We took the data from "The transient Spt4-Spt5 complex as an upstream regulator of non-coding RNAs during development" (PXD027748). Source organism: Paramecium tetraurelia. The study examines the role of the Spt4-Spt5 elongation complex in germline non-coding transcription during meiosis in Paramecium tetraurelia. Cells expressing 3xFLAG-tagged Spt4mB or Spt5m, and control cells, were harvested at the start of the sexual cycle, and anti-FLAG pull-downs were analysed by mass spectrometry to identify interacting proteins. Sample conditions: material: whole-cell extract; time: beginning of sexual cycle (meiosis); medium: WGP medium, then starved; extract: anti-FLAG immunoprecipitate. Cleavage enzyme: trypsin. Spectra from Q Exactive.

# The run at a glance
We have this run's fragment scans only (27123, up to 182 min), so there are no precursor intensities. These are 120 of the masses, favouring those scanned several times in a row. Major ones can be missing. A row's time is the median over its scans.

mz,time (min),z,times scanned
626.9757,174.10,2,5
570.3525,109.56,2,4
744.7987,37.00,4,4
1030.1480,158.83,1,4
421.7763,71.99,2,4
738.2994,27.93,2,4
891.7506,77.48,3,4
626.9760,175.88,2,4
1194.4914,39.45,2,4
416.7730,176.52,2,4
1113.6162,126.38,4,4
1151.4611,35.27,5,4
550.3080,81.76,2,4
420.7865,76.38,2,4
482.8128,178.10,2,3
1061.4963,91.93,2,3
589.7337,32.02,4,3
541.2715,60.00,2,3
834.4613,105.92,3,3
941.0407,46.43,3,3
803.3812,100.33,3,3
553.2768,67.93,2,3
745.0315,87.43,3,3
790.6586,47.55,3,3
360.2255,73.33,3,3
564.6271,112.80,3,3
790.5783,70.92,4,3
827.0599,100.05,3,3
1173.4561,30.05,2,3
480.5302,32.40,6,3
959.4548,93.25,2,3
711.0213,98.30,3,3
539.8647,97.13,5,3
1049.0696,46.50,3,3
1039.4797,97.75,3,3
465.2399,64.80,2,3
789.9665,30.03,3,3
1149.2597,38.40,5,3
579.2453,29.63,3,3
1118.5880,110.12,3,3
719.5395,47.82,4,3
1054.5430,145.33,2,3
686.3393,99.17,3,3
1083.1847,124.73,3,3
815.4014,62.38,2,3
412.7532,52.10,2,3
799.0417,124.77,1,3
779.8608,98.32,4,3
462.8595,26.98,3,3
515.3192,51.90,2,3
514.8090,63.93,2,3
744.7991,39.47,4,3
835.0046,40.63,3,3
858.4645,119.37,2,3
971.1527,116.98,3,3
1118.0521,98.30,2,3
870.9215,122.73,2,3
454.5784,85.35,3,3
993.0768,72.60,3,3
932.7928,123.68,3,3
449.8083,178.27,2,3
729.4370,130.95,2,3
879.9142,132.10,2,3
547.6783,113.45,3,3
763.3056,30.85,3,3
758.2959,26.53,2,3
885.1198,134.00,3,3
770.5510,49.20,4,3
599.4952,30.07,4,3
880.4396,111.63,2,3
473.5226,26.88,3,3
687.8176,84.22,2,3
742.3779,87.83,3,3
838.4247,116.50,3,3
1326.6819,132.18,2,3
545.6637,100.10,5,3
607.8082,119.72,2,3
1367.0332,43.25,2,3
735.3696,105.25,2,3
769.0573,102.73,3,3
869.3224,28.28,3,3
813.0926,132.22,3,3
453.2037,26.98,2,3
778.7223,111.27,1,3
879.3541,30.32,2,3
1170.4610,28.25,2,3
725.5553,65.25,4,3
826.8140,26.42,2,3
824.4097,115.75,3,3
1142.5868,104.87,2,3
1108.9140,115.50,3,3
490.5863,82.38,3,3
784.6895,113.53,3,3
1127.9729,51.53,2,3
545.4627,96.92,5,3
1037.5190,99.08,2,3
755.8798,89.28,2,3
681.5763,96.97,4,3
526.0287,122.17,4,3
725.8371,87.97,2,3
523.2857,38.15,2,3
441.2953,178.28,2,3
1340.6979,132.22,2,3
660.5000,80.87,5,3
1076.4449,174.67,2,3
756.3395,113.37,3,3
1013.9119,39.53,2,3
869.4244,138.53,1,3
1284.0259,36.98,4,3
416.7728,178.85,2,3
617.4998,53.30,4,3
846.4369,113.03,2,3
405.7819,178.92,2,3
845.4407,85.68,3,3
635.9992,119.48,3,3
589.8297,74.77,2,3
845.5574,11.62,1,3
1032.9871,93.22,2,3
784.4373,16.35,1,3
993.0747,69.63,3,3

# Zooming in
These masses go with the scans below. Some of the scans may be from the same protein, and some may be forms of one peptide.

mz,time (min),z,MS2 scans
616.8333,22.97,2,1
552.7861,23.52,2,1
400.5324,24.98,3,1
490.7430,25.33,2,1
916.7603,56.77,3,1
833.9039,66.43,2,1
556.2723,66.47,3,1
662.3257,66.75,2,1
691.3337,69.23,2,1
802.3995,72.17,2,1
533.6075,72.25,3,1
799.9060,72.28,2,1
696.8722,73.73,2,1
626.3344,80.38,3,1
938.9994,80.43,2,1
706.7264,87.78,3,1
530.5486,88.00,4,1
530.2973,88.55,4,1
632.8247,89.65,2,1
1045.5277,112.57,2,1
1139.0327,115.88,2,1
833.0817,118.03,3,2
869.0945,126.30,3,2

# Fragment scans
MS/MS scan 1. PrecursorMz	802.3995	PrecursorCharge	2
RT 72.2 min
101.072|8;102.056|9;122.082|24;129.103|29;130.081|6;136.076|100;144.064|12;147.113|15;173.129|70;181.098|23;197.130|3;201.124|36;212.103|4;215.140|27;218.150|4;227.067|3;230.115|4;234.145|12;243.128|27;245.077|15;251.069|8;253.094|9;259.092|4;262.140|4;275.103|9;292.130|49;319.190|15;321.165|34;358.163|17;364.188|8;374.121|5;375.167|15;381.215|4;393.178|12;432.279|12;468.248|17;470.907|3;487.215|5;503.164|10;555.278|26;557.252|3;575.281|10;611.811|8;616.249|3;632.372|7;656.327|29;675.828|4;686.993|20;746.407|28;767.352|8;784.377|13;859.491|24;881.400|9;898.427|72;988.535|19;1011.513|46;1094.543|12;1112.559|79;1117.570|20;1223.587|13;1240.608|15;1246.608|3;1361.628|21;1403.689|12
Peptide call: SIYQTINQTSFSSK
How sure: 99%
Ion assignments:
mz,ion
136.076,imm. Y
1112.559,y10
898.427,y8
173.129,a2
292.130,int YQ
1011.513,y9
201.124,b2
656.327,y6
129.103,y1-H2O
215.140,int TI
555.278,y5
468.248,y4
1240.608,y11
375.167,int YQT-H2O
147.113,y1
1223.587,y11-NH3
784.377,y7
393.178,int YQT
234.145,y2
1094.543,y10-H2O
1403.689,y12
575.281,b5-H2O
881.400,y8-NH3
767.352,y7-NH3
364.188,b3
611.811,y11-H2O^2+
101.072,imm. Q
230.115,int QT
212.103,int QT-H2O
197.130,int TI-H2O

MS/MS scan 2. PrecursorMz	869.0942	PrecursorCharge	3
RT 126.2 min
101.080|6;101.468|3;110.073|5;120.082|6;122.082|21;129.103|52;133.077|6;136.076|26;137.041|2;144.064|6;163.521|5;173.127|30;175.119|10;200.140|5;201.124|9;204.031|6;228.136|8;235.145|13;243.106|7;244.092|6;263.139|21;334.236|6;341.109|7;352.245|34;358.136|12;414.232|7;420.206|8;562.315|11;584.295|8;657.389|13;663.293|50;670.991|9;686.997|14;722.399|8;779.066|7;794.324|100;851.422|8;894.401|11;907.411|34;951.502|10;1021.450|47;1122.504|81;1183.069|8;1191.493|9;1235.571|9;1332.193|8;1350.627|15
Peptide call: SLKTQVQDLNQDITNLMNENMR
How sure: 99%
Ion assignments:
mz,ion
794.324,y6
1122.504,y9
663.293,y5
1021.450,y8
907.411,y7
173.127,a2
1350.627,y11
657.389,b6
358.136,int NQD
175.119,y1
1235.571,y10
201.124,b2
228.136,int QV
420.206,y3
244.092,int QD
200.140,int QV-CO

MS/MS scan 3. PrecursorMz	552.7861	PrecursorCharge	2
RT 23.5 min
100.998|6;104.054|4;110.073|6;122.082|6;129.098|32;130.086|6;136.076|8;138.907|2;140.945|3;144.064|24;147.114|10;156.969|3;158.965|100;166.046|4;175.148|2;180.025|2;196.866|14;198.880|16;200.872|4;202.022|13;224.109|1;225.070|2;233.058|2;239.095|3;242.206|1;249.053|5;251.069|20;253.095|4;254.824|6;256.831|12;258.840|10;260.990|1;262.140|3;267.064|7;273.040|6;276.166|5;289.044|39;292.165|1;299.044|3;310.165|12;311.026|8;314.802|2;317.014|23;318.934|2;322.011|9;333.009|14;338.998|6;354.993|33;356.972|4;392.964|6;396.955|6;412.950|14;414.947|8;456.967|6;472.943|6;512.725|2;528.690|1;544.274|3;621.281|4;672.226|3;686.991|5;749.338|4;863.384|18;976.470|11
Peptide call: KLNQSEETR
How sure: 90%
Ion assignments:
mz,ion
863.384,y7
976.470,y8
276.166,y2
749.338,y6
621.281,y5
544.274,prec-NH3^2+

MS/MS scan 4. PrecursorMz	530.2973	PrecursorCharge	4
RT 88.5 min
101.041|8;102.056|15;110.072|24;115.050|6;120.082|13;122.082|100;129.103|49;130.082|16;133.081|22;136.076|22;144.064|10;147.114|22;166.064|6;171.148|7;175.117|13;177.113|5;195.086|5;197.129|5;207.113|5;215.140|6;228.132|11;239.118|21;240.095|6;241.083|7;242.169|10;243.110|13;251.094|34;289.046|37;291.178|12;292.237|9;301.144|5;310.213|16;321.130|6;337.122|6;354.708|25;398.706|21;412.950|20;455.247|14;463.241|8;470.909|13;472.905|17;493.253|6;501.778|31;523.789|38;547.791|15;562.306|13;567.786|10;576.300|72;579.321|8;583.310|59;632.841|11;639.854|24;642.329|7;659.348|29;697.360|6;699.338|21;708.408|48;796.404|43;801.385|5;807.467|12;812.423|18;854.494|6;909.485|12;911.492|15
Peptide call: LKLQLEELGGQIHQNIER
How sure: 99%
Ion assignments:
mz,ion
576.300,y10^2+
796.404,y6
659.348,y5
110.072,imm. H
398.706,y6^2+
547.791,y9^2+
102.056,imm. E
455.247,y7^2+
175.117,y1
243.110,int GGQ
909.485,y7
228.132,int LGG
632.841,y11^2+
242.169,b4^2+
567.786,y10-NH3^2+
642.329,y5-NH3
854.494,b7
697.360,y12^2+
493.253,int IHQN

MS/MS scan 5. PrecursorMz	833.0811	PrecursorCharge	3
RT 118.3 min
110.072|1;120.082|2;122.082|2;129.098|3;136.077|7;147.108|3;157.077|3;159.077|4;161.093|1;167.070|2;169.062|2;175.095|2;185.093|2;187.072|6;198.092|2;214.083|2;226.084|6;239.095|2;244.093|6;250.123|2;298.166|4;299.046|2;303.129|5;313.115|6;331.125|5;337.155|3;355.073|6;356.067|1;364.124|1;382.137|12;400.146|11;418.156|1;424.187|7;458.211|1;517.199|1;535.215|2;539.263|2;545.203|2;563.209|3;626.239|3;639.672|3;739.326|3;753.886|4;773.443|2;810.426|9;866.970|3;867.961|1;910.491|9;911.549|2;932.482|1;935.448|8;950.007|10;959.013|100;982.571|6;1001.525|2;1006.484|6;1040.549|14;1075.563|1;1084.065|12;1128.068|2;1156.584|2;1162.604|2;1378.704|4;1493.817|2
Peptide call: YDKNLNELQSNGQILSDLEFR as its M+1 isotope
How sure: 25%
Alternative assignments: YDKNLN[Deamidated]ELQSNGQILSDLEFR (15%); YDKN[Deamidated]LNELQSNGQILSDLEFR (15%)
A deamidated peptide is hard to tell from a heavier isotope of the unmodified one.
Ion assignments (best match):
mz,ion
810.426,y14^2+
136.077,imm. Y
1378.704,y12
753.886,y13^2+
120.082,imm. F

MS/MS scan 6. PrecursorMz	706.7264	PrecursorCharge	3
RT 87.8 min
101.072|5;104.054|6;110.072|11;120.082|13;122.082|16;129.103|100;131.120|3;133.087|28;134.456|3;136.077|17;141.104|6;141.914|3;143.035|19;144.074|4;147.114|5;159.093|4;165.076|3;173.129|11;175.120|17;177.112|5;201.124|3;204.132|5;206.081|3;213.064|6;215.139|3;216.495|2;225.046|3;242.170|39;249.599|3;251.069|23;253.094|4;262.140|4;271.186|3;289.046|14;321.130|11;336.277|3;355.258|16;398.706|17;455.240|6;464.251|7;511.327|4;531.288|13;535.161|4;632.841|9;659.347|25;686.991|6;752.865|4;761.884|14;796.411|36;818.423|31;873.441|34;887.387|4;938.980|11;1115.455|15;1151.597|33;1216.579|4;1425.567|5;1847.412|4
Same neutral mass as scan 4, in a different charge state. Recurring here: scan 4's b4^2+, y1, y5, y6, y6^2+, y7^2+ and y11^2+.
Peptide call: LKLQLEELGGQIHQNIER
How sure: 98%
Ion assignments:
mz,ion
242.170,b4^2+
796.411,y6
873.441,y15-H2O^2+
1151.597,y10
818.423,y14^2+
659.347,y5
398.706,y6^2+
175.120,y1
761.884,y13^2+
531.288,y4
938.980,y16^2+
110.072,imm. H
632.841,y11^2+
455.240,y7^2+
101.072,imm. Q
144.074,y2-NH3^2+
752.865,y13-H2O^2+

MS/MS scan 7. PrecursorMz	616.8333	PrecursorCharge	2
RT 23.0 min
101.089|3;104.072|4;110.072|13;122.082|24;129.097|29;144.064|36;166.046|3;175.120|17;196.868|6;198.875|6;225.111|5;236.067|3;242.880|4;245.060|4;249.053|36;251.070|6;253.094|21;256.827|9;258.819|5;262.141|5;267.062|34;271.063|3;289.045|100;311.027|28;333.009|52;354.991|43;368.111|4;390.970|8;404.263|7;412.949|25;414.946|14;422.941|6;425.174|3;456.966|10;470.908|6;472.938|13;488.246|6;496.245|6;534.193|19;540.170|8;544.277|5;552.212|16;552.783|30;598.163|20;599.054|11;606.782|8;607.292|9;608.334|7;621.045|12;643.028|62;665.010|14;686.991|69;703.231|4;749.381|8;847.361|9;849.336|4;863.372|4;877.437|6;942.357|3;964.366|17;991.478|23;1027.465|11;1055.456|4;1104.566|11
Compared with scan 3, the neutral mass is about 128.09 Da heavier. Shifted by that mass: scan 3's y2 to 404.263 (y3 here), y5 to 749.381 (y6 here), y6 to 877.437 (y7 here), y7 to 991.478 (y8 here), y8 to 1104.566 (y9 here).
Peptide call: KLNQSEETRK
How sure: 75%
Ion assignments:
mz,ion
552.783,y9^2+
991.478,y8
1104.566,y9
749.381,y6
404.263,y3
877.437,y7
496.245,y8^2+
544.277,y9-NH3^2+

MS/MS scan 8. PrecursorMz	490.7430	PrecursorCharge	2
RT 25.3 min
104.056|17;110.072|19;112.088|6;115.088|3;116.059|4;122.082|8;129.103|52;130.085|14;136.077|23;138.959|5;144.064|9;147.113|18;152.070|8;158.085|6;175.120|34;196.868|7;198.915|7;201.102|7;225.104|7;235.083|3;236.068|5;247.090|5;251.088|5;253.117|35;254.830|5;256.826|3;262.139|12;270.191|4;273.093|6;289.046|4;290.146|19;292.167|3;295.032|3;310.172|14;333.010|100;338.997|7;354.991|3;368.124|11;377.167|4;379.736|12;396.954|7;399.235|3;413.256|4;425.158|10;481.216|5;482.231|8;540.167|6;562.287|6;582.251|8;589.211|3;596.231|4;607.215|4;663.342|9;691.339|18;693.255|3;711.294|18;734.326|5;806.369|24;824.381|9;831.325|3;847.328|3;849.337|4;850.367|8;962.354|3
Peptide call: LREYEDR
How sure: 95%
Ion assignments:
mz,ion
175.120,y1
806.369,b6
136.077,imm. Y
290.146,y2
691.339,b5
711.294,y5
663.342,a5
482.231,prec-NH3^2+
582.251,y4
850.367,y6-NH3
112.088,imm. R-NH3
270.191,b2
399.235,b3

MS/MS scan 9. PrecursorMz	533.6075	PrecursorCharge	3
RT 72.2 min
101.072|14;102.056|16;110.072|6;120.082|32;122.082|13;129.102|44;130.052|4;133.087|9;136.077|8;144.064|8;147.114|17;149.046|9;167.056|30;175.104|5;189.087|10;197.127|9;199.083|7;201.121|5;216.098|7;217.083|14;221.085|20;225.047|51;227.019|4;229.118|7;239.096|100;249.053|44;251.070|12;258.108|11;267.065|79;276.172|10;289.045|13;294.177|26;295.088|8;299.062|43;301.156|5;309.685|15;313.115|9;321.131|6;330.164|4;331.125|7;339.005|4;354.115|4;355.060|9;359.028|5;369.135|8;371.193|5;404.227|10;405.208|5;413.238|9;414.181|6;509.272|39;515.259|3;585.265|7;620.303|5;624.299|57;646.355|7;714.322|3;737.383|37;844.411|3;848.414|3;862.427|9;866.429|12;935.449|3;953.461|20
Peptide call: FKQEISELDSQFK
How sure: 99%
Ion assignments:
mz,ion
624.299,y5
129.102,y1-H2O
509.272,y4
737.383,y6
120.082,imm. F
294.177,y2
953.461,y8
147.114,y1
102.056,imm. E
101.072,imm. Q
866.429,y7
404.227,b3
276.172,b2
313.115,int DSQ-H2O
862.427,b7
646.355,b5
331.125,int DSQ
371.193,int QEI
405.208,y3-NH3
330.164,int EIS
844.411,b7-H2O
848.414,y7-H2O
935.449,y8-H2O
515.259,b4-H2O

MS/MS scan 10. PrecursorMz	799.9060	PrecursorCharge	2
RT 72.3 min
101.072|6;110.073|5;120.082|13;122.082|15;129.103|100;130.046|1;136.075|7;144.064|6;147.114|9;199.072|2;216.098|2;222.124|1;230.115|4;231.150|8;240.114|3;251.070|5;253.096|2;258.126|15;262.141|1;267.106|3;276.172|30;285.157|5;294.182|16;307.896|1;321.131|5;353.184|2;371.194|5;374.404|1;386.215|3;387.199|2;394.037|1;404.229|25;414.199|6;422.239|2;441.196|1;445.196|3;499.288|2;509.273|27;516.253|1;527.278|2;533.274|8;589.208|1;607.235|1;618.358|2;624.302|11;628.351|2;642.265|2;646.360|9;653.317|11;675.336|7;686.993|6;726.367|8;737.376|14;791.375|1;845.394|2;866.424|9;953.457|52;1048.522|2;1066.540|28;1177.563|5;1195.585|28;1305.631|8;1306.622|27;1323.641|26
The same neutral mass as scan 9, in a different charge state and at about the same time. Shared peaks include scan 9's b5, y1, y2, y4, y5, y6, y7 and y8.
Peptide call: FKQEISELDSQFK
How sure: 99%
Ion assignments:
mz,ion
129.103,y1-H2O
953.457,y8
276.172,b2
1066.540,y9
1195.585,y10
509.273,y4
1306.622,y11-NH3
1323.641,y11
404.229,b3
294.182,y2
737.376,y6
120.082,imm. F
624.302,y5
653.317,b11^2+
866.424,y7
147.114,y1
646.360,b5
726.367,y12^2+
1305.631,b11
533.274,b4
101.072,imm. Q
1177.563,b10
371.194,int QEI
386.215,b3-H2O
618.358,a5
216.098,int SQ
499.288,int KQEI
628.351,b5-H2O
353.184,int QEI-H2O
1048.522,y9-H2O
845.394,b7-NH3
387.199,b3-NH3
422.239,y3
516.253,b4-NH3

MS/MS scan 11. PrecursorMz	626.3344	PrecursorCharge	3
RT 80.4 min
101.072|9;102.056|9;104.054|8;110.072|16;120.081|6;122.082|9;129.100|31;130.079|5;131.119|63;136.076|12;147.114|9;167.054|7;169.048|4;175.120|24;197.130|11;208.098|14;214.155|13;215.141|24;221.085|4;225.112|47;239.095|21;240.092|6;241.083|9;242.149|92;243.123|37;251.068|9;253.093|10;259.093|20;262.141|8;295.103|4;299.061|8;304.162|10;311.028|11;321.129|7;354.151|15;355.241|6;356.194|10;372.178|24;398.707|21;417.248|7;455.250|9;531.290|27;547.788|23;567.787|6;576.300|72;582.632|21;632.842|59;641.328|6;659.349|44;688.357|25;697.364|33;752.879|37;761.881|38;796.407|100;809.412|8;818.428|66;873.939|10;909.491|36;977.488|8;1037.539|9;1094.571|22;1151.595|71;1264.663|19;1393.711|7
Relative to scan 6, the neutral mass is about 241.18 Da lighter. Recurring here: that scan's y5, y6, y6^2+, y7^2+, y10, y11^2+, y13^2+ and y14^2+.
Peptide call: LQLEELGGQIHQNIER
How sure: 99%
Ion assignments:
mz,ion
796.407,y6
242.149,b2
576.300,y10^2+
1151.595,y10
818.428,y14^2+
632.842,y11^2+
659.349,y5
761.881,y13^2+
752.879,y13-H2O^2+
909.491,y7
697.364,y12^2+
531.290,y4
688.357,y12-H2O^2+
175.120,y1
372.178,int LEE
547.788,y9^2+
1094.571,y9
398.707,y6^2+
259.093,int EE
110.072,imm. H
214.155,a2
304.162,y2
356.194,int QNI
873.939,y15-NH3^2+
101.072,imm. Q
102.056,imm. E
455.250,y7^2+
241.083,int EE-H2O
1393.711,y12
417.248,y3
567.787,y10-NH3^2+

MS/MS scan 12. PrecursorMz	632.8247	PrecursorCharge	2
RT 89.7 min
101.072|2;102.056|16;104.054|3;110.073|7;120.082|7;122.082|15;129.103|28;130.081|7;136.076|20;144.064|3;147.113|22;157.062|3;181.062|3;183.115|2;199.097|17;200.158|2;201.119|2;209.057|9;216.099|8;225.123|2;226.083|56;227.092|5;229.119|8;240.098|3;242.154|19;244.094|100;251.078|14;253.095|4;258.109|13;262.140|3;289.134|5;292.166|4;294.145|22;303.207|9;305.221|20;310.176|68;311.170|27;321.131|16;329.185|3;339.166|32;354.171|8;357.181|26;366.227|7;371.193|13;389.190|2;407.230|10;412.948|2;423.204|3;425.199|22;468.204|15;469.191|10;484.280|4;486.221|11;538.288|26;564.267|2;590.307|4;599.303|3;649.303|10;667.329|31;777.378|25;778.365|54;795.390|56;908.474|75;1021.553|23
Peptide call: ENIIQELDYK
How sure: 99%
Ion assignments:
mz,ion
244.094,b2
908.474,y7
310.176,y2
226.083,b2-H2O
795.390,y6
778.365,y6-NH3
339.166,b3-H2O
667.329,y5
129.103,y1-H2O
357.181,b3
538.288,y4
777.378,y6-H2O
1021.553,y8
425.199,y3
147.113,y1
136.076,imm. Y
102.056,a1
371.193,int IQE
258.109,int QE
486.221,int QELD
216.099,a2
229.119,int LD
292.166,y2-H2O
484.280,int IIQE
329.185,a3
240.098,int QE-H2O
389.190,y6-H2O^2+
101.072,imm. Q

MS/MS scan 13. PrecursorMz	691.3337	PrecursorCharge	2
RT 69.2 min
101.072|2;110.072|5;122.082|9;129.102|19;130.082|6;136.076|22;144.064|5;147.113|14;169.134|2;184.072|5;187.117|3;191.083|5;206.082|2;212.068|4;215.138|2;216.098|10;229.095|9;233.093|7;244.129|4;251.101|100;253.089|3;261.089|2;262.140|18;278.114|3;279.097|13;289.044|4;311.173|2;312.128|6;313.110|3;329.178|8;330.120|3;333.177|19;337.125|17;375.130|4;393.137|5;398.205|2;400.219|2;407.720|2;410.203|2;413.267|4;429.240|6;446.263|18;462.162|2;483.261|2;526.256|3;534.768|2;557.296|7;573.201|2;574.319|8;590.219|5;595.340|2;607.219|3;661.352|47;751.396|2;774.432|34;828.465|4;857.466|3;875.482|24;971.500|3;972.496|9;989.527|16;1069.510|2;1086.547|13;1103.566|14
Peptide call: DYNNTLSQLADK
How sure: 99%
Ion assignments:
mz,ion
251.101,a2
661.352,y6
774.432,y7
875.482,y8
136.076,imm. Y
129.102,y1-H2O
333.177,y3
262.140,y2
446.263,y4
989.527,y9
1103.566,y10
147.113,y1
279.097,b2
1086.547,y10-NH3
216.098,int NT
229.095,int NN
972.496,y9-NH3
574.319,y5
557.296,y5-NH3
429.240,y4-NH3
393.137,b3
590.219,b5-H2O
244.129,y2-H2O
375.130,b3-H2O
278.114,int YN
857.466,y8-H2O
215.138,int TL
101.072,imm. Q
261.089,b2-H2O
400.219,int SQLA

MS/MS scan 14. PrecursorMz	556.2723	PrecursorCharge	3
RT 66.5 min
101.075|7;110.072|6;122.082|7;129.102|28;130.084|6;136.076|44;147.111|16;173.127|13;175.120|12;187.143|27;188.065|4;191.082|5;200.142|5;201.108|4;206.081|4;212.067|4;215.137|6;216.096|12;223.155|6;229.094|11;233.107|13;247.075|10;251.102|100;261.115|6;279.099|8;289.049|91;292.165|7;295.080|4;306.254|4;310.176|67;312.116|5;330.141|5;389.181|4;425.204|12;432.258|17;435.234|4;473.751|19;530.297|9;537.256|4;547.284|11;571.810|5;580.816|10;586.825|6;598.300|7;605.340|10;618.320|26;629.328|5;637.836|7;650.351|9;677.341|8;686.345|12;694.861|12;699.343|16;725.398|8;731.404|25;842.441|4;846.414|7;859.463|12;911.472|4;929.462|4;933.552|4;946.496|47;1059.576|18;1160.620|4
Against scan 13, this peptide measures about 285.14 Da heavier. The peaks in common include that scan's b2. Shifted by that mass: that scan's y1 to 432.258 (y3 here), y2 to 547.284 (y4 here), y3 to 618.320 (y5 here), y4 to 731.404 (y6 here), y5 to 859.463 (y7 here).
Peptide call: DYNNTLSQLADKER
How sure: 99%
Ion assignments:
mz,ion
251.102,a2
946.496,y8
136.076,imm. Y
187.143,int TL-CO
618.320,y5
731.404,y6
473.751,y8^2+
1059.576,y9
432.258,y3
216.096,int NT
686.345,y12-NH3^2+
859.463,y7
175.120,y1
694.861,y12^2+
229.094,int NN
547.284,y4
580.816,y10^2+
530.297,y9^2+
279.099,b2
637.836,y11^2+
215.137,int TL
629.328,y11-NH3^2+
330.141,int NNT
571.810,y10-H2O^2+
842.441,y7-NH3
1160.620,y10
929.462,y8-NH3

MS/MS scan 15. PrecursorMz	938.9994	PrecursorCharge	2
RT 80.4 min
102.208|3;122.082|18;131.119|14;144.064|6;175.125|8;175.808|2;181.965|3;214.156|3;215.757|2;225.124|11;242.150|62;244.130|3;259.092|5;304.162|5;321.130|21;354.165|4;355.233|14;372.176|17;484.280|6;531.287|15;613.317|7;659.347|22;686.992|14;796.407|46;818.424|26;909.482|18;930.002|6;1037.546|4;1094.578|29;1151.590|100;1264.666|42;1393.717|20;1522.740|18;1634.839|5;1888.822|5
Same neutral mass as scan 11, in a different charge state and at about the same time. Recurring here: that scan's y4, y5, y6, y7, y9, y10, y12 and y14^2+.
Peptide call: LQLEELGGQIHQNIER
How sure: 99%
Ion assignments:
mz,ion
1151.590,y10
242.150,b2
796.407,y6
1264.666,y11
1094.578,y9
818.424,y14^2+
659.347,y5
1393.717,y12
909.482,y7
1522.740,y13
372.176,int LEE
531.287,y4
355.233,b3
225.124,b2-NH3
613.317,b5
930.002,prec-H2O^2+
484.280,b4
304.162,y2
259.092,int EE
354.165,int LEE-H2O
1037.546,y8
214.156,a2

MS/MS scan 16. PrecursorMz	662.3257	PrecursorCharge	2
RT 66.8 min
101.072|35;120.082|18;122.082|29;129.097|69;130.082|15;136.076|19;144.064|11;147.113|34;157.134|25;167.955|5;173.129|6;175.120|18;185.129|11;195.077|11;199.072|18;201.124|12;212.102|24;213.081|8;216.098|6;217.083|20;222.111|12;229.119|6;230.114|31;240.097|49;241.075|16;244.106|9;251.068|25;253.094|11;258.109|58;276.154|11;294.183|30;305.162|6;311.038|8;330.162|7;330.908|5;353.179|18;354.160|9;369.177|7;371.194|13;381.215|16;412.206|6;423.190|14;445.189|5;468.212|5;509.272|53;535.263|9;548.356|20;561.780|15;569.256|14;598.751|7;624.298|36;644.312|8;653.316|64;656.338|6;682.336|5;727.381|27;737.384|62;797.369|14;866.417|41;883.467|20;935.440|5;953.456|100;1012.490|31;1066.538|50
Relative to scan 10, the neutral mass is about 275.16 Da lighter. Recurring here: scan 10's y1, y2, y4, y5, y6, y7, y8 and y9. Shifted by that mass: that scan's b4 to 258.109 (b2 here), b5 to 371.194 (b3 here).
Peptide call: QEISELDSQFK
How sure: 99%
Ion assignments:
mz,ion
953.456,y8
653.316,prec-H2O^2+
737.384,y6
258.109,b2
509.272,y4
1066.538,y9
240.097,b2-H2O
866.417,y7
624.298,y5
101.072,a1
147.113,y1
230.114,a2
294.183,y2
217.083,int SE
120.082,imm. F
353.179,b3-H2O
199.072,int SE-H2O
569.256,b5-H2O
797.369,b7-H2O
371.194,b3
201.124,int IS
216.098,int SQ
229.119,int LD
173.129,int IS-CO
935.440,y8-H2O
682.336,b6-H2O

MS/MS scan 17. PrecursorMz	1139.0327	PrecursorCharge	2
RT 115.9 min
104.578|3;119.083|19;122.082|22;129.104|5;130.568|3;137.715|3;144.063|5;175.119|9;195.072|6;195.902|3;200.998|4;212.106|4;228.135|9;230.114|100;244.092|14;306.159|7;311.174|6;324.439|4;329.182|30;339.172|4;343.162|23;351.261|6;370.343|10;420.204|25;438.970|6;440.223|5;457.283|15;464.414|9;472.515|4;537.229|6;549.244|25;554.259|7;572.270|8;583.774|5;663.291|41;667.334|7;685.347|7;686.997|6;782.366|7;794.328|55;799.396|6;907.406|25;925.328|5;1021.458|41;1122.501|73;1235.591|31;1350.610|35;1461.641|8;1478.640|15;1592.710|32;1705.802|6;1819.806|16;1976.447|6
Relative to scan 2, the neutral mass is about 328.21 Da lighter. The peaks in common include that scan's y3, y5, y6, y7, y8, y9, y10 and y11. Shifted by that mass: scan 2's b6 to 329.182 (b3 here).
Peptide call: TQVQDLNQDITNLMNENMR
How sure: 99%
Ion assignments:
mz,ion
230.114,b2
1122.501,y9
794.328,y6
663.291,y5
1021.458,y8
1350.610,y11
1592.710,y13
1235.591,y10
329.182,b3
420.204,y3
549.244,y4
907.406,y7
343.162,int VQD
244.092,int QD
228.135,int QV
175.119,y1
1461.641,y12-NH3
572.270,b5
554.259,b5-H2O
782.366,b7-NH3
667.334,b6-H2O
306.159,y2
685.347,b6
799.396,b7
311.174,b3-H2O
1705.802,y14
212.106,b2-H2O

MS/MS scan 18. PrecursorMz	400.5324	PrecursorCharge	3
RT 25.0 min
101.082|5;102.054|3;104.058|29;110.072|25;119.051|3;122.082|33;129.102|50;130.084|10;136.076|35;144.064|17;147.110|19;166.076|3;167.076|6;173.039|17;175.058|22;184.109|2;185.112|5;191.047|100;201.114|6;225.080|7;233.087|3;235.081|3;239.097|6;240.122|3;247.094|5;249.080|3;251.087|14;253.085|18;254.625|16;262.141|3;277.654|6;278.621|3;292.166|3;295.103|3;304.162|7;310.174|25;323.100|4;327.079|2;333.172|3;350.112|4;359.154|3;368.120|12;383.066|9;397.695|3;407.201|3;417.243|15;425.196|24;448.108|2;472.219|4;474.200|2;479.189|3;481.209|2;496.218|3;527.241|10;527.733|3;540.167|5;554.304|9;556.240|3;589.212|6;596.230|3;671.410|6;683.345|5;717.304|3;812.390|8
Peptide call: KQMEEHIER
How sure: 90%
Ion assignments:
mz,ion
110.072,imm. H
417.243,y3
527.241,y8-H2O^2+
554.304,y4
812.390,y6
304.162,y2
277.654,y4^2+
683.345,y5
472.219,y7^2+
102.054,imm. E
333.172,y5-H2O^2+
527.733,y8-NH3^2+
397.695,y6-H2O^2+

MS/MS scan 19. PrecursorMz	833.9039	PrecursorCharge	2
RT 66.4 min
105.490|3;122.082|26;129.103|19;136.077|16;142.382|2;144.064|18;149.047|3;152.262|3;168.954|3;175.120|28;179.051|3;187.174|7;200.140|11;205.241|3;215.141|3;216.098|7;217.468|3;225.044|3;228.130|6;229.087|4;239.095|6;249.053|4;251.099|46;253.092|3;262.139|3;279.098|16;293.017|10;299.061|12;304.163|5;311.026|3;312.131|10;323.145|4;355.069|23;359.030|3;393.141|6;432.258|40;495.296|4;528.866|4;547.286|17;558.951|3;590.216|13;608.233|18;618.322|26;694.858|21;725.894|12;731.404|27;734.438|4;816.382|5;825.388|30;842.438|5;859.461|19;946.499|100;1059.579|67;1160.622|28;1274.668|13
Same neutral mass as scan 14, in a different charge state and at about the same time. Recurring here: that scan's y4, y5, y6, y7, y8, y9, y10 and y12^2+.
Peptide call: DYNNTLSQLADKER
How sure: 99%
Ion assignments:
mz,ion
946.499,y8
1059.579,y9
251.099,a2
432.258,y3
825.388,prec-NH3^2+
175.120,y1
1160.622,y10
731.404,y6
618.322,y5
694.858,y12^2+
859.461,y7
608.233,b5
547.286,y4
279.098,b2
136.077,imm. Y
590.216,b5-H2O
1274.668,y11
216.098,int NT
393.141,b3
304.163,y2
842.438,y7-NH3
215.141,int TL

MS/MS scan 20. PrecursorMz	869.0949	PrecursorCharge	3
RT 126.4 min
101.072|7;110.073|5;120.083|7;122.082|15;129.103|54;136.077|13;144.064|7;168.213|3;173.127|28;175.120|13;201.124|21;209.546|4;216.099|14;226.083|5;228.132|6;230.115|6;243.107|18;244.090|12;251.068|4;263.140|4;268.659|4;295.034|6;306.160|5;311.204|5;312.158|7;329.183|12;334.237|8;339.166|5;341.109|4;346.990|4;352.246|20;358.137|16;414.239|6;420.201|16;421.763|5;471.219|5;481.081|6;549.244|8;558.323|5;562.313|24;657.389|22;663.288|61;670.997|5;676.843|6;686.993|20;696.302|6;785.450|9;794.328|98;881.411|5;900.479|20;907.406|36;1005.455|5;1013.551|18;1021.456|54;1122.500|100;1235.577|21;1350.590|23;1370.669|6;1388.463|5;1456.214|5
The same precursor as scan 2 and at about the same time. Recurring here: that scan's y1, y3, y5, y6, y7, y8, y9 and y10.
Peptide call: SLKTQVQDLNQDITNLMNENMR
How sure: 99%
Ion assignments:
mz,ion
1122.500,y9
794.328,y6
663.288,y5
1021.456,y8
907.406,y7
173.127,a2
1350.590,y11
657.389,b6
1235.577,y10
201.124,b2
900.479,b8
243.107,int NQ
1013.551,b9
358.137,int NQD
420.201,y3
216.099,int TN
175.120,y1
329.183,int TQV
244.090,int QD
785.450,b7
549.244,y4
228.132,int QV
1370.669,b12
230.115,int TQ
676.843,b12-H2O^2+
471.219,int QVQD
558.323,b5
306.160,y2
311.204,b3-H2O

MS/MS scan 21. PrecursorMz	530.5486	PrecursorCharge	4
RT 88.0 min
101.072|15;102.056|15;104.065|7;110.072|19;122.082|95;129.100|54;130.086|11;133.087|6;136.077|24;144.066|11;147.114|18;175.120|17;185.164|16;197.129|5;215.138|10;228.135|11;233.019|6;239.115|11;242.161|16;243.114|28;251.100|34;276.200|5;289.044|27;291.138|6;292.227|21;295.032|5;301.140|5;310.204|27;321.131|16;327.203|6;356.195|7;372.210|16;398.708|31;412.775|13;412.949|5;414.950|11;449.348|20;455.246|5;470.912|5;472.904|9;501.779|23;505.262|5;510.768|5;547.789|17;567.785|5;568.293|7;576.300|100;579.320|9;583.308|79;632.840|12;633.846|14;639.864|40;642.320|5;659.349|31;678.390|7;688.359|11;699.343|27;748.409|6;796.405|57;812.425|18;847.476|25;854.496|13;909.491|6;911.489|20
Peptide call: LKLQLEELGGQIHQNIER as its M+1 isotope
How sure: 90%
Ion assignments:
mz,ion
576.300,y10^2+
796.405,y6
659.349,y5
398.708,y6^2+
110.072,imm. H
175.120,y1
547.789,y9^2+
101.072,imm. Q
102.056,imm. E
854.496,b7
632.840,y11^2+
228.135,int LGG
688.359,y12-H2O^2+
356.195,int QNI
909.491,y7
455.246,y7^2+
642.320,y5-NH3
510.768,y8-NH3^2+
567.785,y10-NH3^2+

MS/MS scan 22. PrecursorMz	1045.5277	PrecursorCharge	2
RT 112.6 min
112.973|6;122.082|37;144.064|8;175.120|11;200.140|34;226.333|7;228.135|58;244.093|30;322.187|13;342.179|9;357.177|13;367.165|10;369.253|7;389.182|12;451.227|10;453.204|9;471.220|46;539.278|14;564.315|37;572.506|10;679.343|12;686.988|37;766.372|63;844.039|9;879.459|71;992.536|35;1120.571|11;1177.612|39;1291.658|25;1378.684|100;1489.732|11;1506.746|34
Peptide call: NLNELQSNGQILSDLEFR
How sure: 99%
Ion assignments:
mz,ion
1378.684,y12
879.459,y7
766.372,y6
228.135,b2
471.220,b4
1177.612,y10
564.315,y4
992.536,y8
200.140,a2
1506.746,y13
244.093,int NE
1291.658,y11
322.187,y2
357.177,int LNE
679.343,y5
1489.732,y13-NH3
175.120,y1
451.227,y3
342.179,b3
453.204,b4-H2O

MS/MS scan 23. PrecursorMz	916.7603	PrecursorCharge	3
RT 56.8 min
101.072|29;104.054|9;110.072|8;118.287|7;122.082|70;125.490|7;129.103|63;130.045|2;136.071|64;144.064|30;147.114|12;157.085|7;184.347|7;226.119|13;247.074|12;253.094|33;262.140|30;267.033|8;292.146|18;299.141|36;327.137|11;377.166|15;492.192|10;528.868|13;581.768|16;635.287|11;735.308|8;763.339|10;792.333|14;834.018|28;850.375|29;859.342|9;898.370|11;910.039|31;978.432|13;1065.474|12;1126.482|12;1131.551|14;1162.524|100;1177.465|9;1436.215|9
Peptide call: YYQPQKPFGYQGQPSQSQQMNSR as its M+1 isotope
How sure: 90%
Ion assignments:
mz,ion
1162.524,y10
299.141,a2
850.375,y7
581.768,y10^2+
978.432,y8
1065.474,y9
327.137,b2
635.287,y5
763.339,y6
104.054,imm. M

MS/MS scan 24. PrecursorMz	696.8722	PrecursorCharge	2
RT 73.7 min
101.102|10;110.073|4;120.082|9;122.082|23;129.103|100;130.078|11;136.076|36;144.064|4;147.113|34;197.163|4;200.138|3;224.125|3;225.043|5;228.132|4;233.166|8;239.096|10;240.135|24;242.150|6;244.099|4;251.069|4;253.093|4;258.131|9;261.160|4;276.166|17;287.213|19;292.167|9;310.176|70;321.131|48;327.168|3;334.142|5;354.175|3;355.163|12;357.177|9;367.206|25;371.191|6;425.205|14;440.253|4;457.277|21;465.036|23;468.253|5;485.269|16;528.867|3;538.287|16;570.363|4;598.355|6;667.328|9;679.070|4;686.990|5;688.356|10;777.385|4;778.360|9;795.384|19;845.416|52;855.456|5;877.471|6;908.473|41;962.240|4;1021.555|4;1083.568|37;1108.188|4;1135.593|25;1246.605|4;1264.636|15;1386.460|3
Relative to scan 12, this peptide measures about 128.10 Da heavier. The peaks in common include that scan's y1, y2, y3, y4, y5, y6, y7 and y8. Moved by the same mass: that scan's b3 to 485.269 (b4 here).
Peptide call: KENIIQELDYK
How sure: 99%
Ion assignments:
mz,ion
129.103,y1-H2O
310.176,y2
908.473,y7
1083.568,b9
136.076,imm. Y
147.113,y1
1135.593,y9
240.135,b2-H2O
457.277,a4
795.384,y6
485.269,b4
538.287,y4
1264.636,y10
425.205,y3
355.163,b3-NH3
688.356,prec-NH3^2+
357.177,int ENI
778.360,y6-NH3
292.167,y2-H2O
667.328,y5
371.191,int IQE
242.150,int IQ
598.355,b5
855.456,b7
1021.555,y8
777.385,y6-H2O
570.363,a5
228.132,int NI
354.175,b3-H2O
200.138,int NI-CO

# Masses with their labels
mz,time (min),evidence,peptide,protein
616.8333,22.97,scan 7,KLNQSEETRK (uncertain),"Uncharacterized protein (A0D964), if the peptide is right"
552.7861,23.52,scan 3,KLNQSEETR,Uncharacterized protein (A0D964)
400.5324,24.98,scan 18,KQMEEHIER,Uncharacterized protein (A0D964)
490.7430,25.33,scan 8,LREYEDR,Uncharacterized protein (A0D964)
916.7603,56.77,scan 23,YYQPQKPFGYQGQPSQSQQMNSR as its M+1 isotope,Uncharacterized protein (A0D964)
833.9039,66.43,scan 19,DYNNTLSQLADKER,Uncharacterized protein (A0D964)
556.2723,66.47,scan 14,DYNNTLSQLADKER,Uncharacterized protein (A0D964)
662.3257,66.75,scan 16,QEISELDSQFK,Uncharacterized protein (A0D964)
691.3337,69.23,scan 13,DYNNTLSQLADK,Uncharacterized protein (A0D964)
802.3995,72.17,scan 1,SIYQTINQTSFSSK,Uncharacterized protein (A0D964)
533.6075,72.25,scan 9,FKQEISELDSQFK,Uncharacterized protein (A0D964)
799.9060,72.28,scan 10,FKQEISELDSQFK,Uncharacterized protein (A0D964)
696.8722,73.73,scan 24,KENIIQELDYK,Uncharacterized protein (A0D964)
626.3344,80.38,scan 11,LQLEELGGQIHQNIER,Uncharacterized protein (A0D964)
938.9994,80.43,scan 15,LQLEELGGQIHQNIER,Uncharacterized protein (A0D964)
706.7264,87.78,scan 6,LKLQLEELGGQIHQNIER,Uncharacterized protein (A0D964)
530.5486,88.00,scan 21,LKLQLEELGGQIHQNIER as its M+1 isotope,Uncharacterized protein (A0D964)
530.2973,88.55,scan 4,LKLQLEELGGQIHQNIER,Uncharacterized protein (A0D964)
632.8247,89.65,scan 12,ENIIQELDYK,Uncharacterized protein (A0D964)
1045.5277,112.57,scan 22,NLNELQSNGQILSDLEFR,Uncharacterized protein (A0D964)
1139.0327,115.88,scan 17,TQVQDLNQDITNLMNENMR,Uncharacterized protein (A0D964)
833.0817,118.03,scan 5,YDKNLNELQSNGQILSDLEFR as its M+1 isotope (only a guess),"Uncharacterized protein (A0D964), if the peptide is right"
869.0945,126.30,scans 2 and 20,SLKTQVQDLNQDITNLMNENMR,Uncharacterized protein (A0D964)

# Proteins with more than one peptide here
- Scans 1, 2, 3, 4, 6, 8, 9, 10, 11, 12, 13, 14, 15, 16, 17, 18, 19, 20, 21, 22, 23 and 24: 16 peptides of Uncharacterized protein (GSPATT00014527001, A0D964). These scans cover residues 13-35, 60-77, 120-130, 163-169, 219-240, 288-301, 317-329 and 398-447 of its 460 residues. Scans 5 and 7 may belong here too.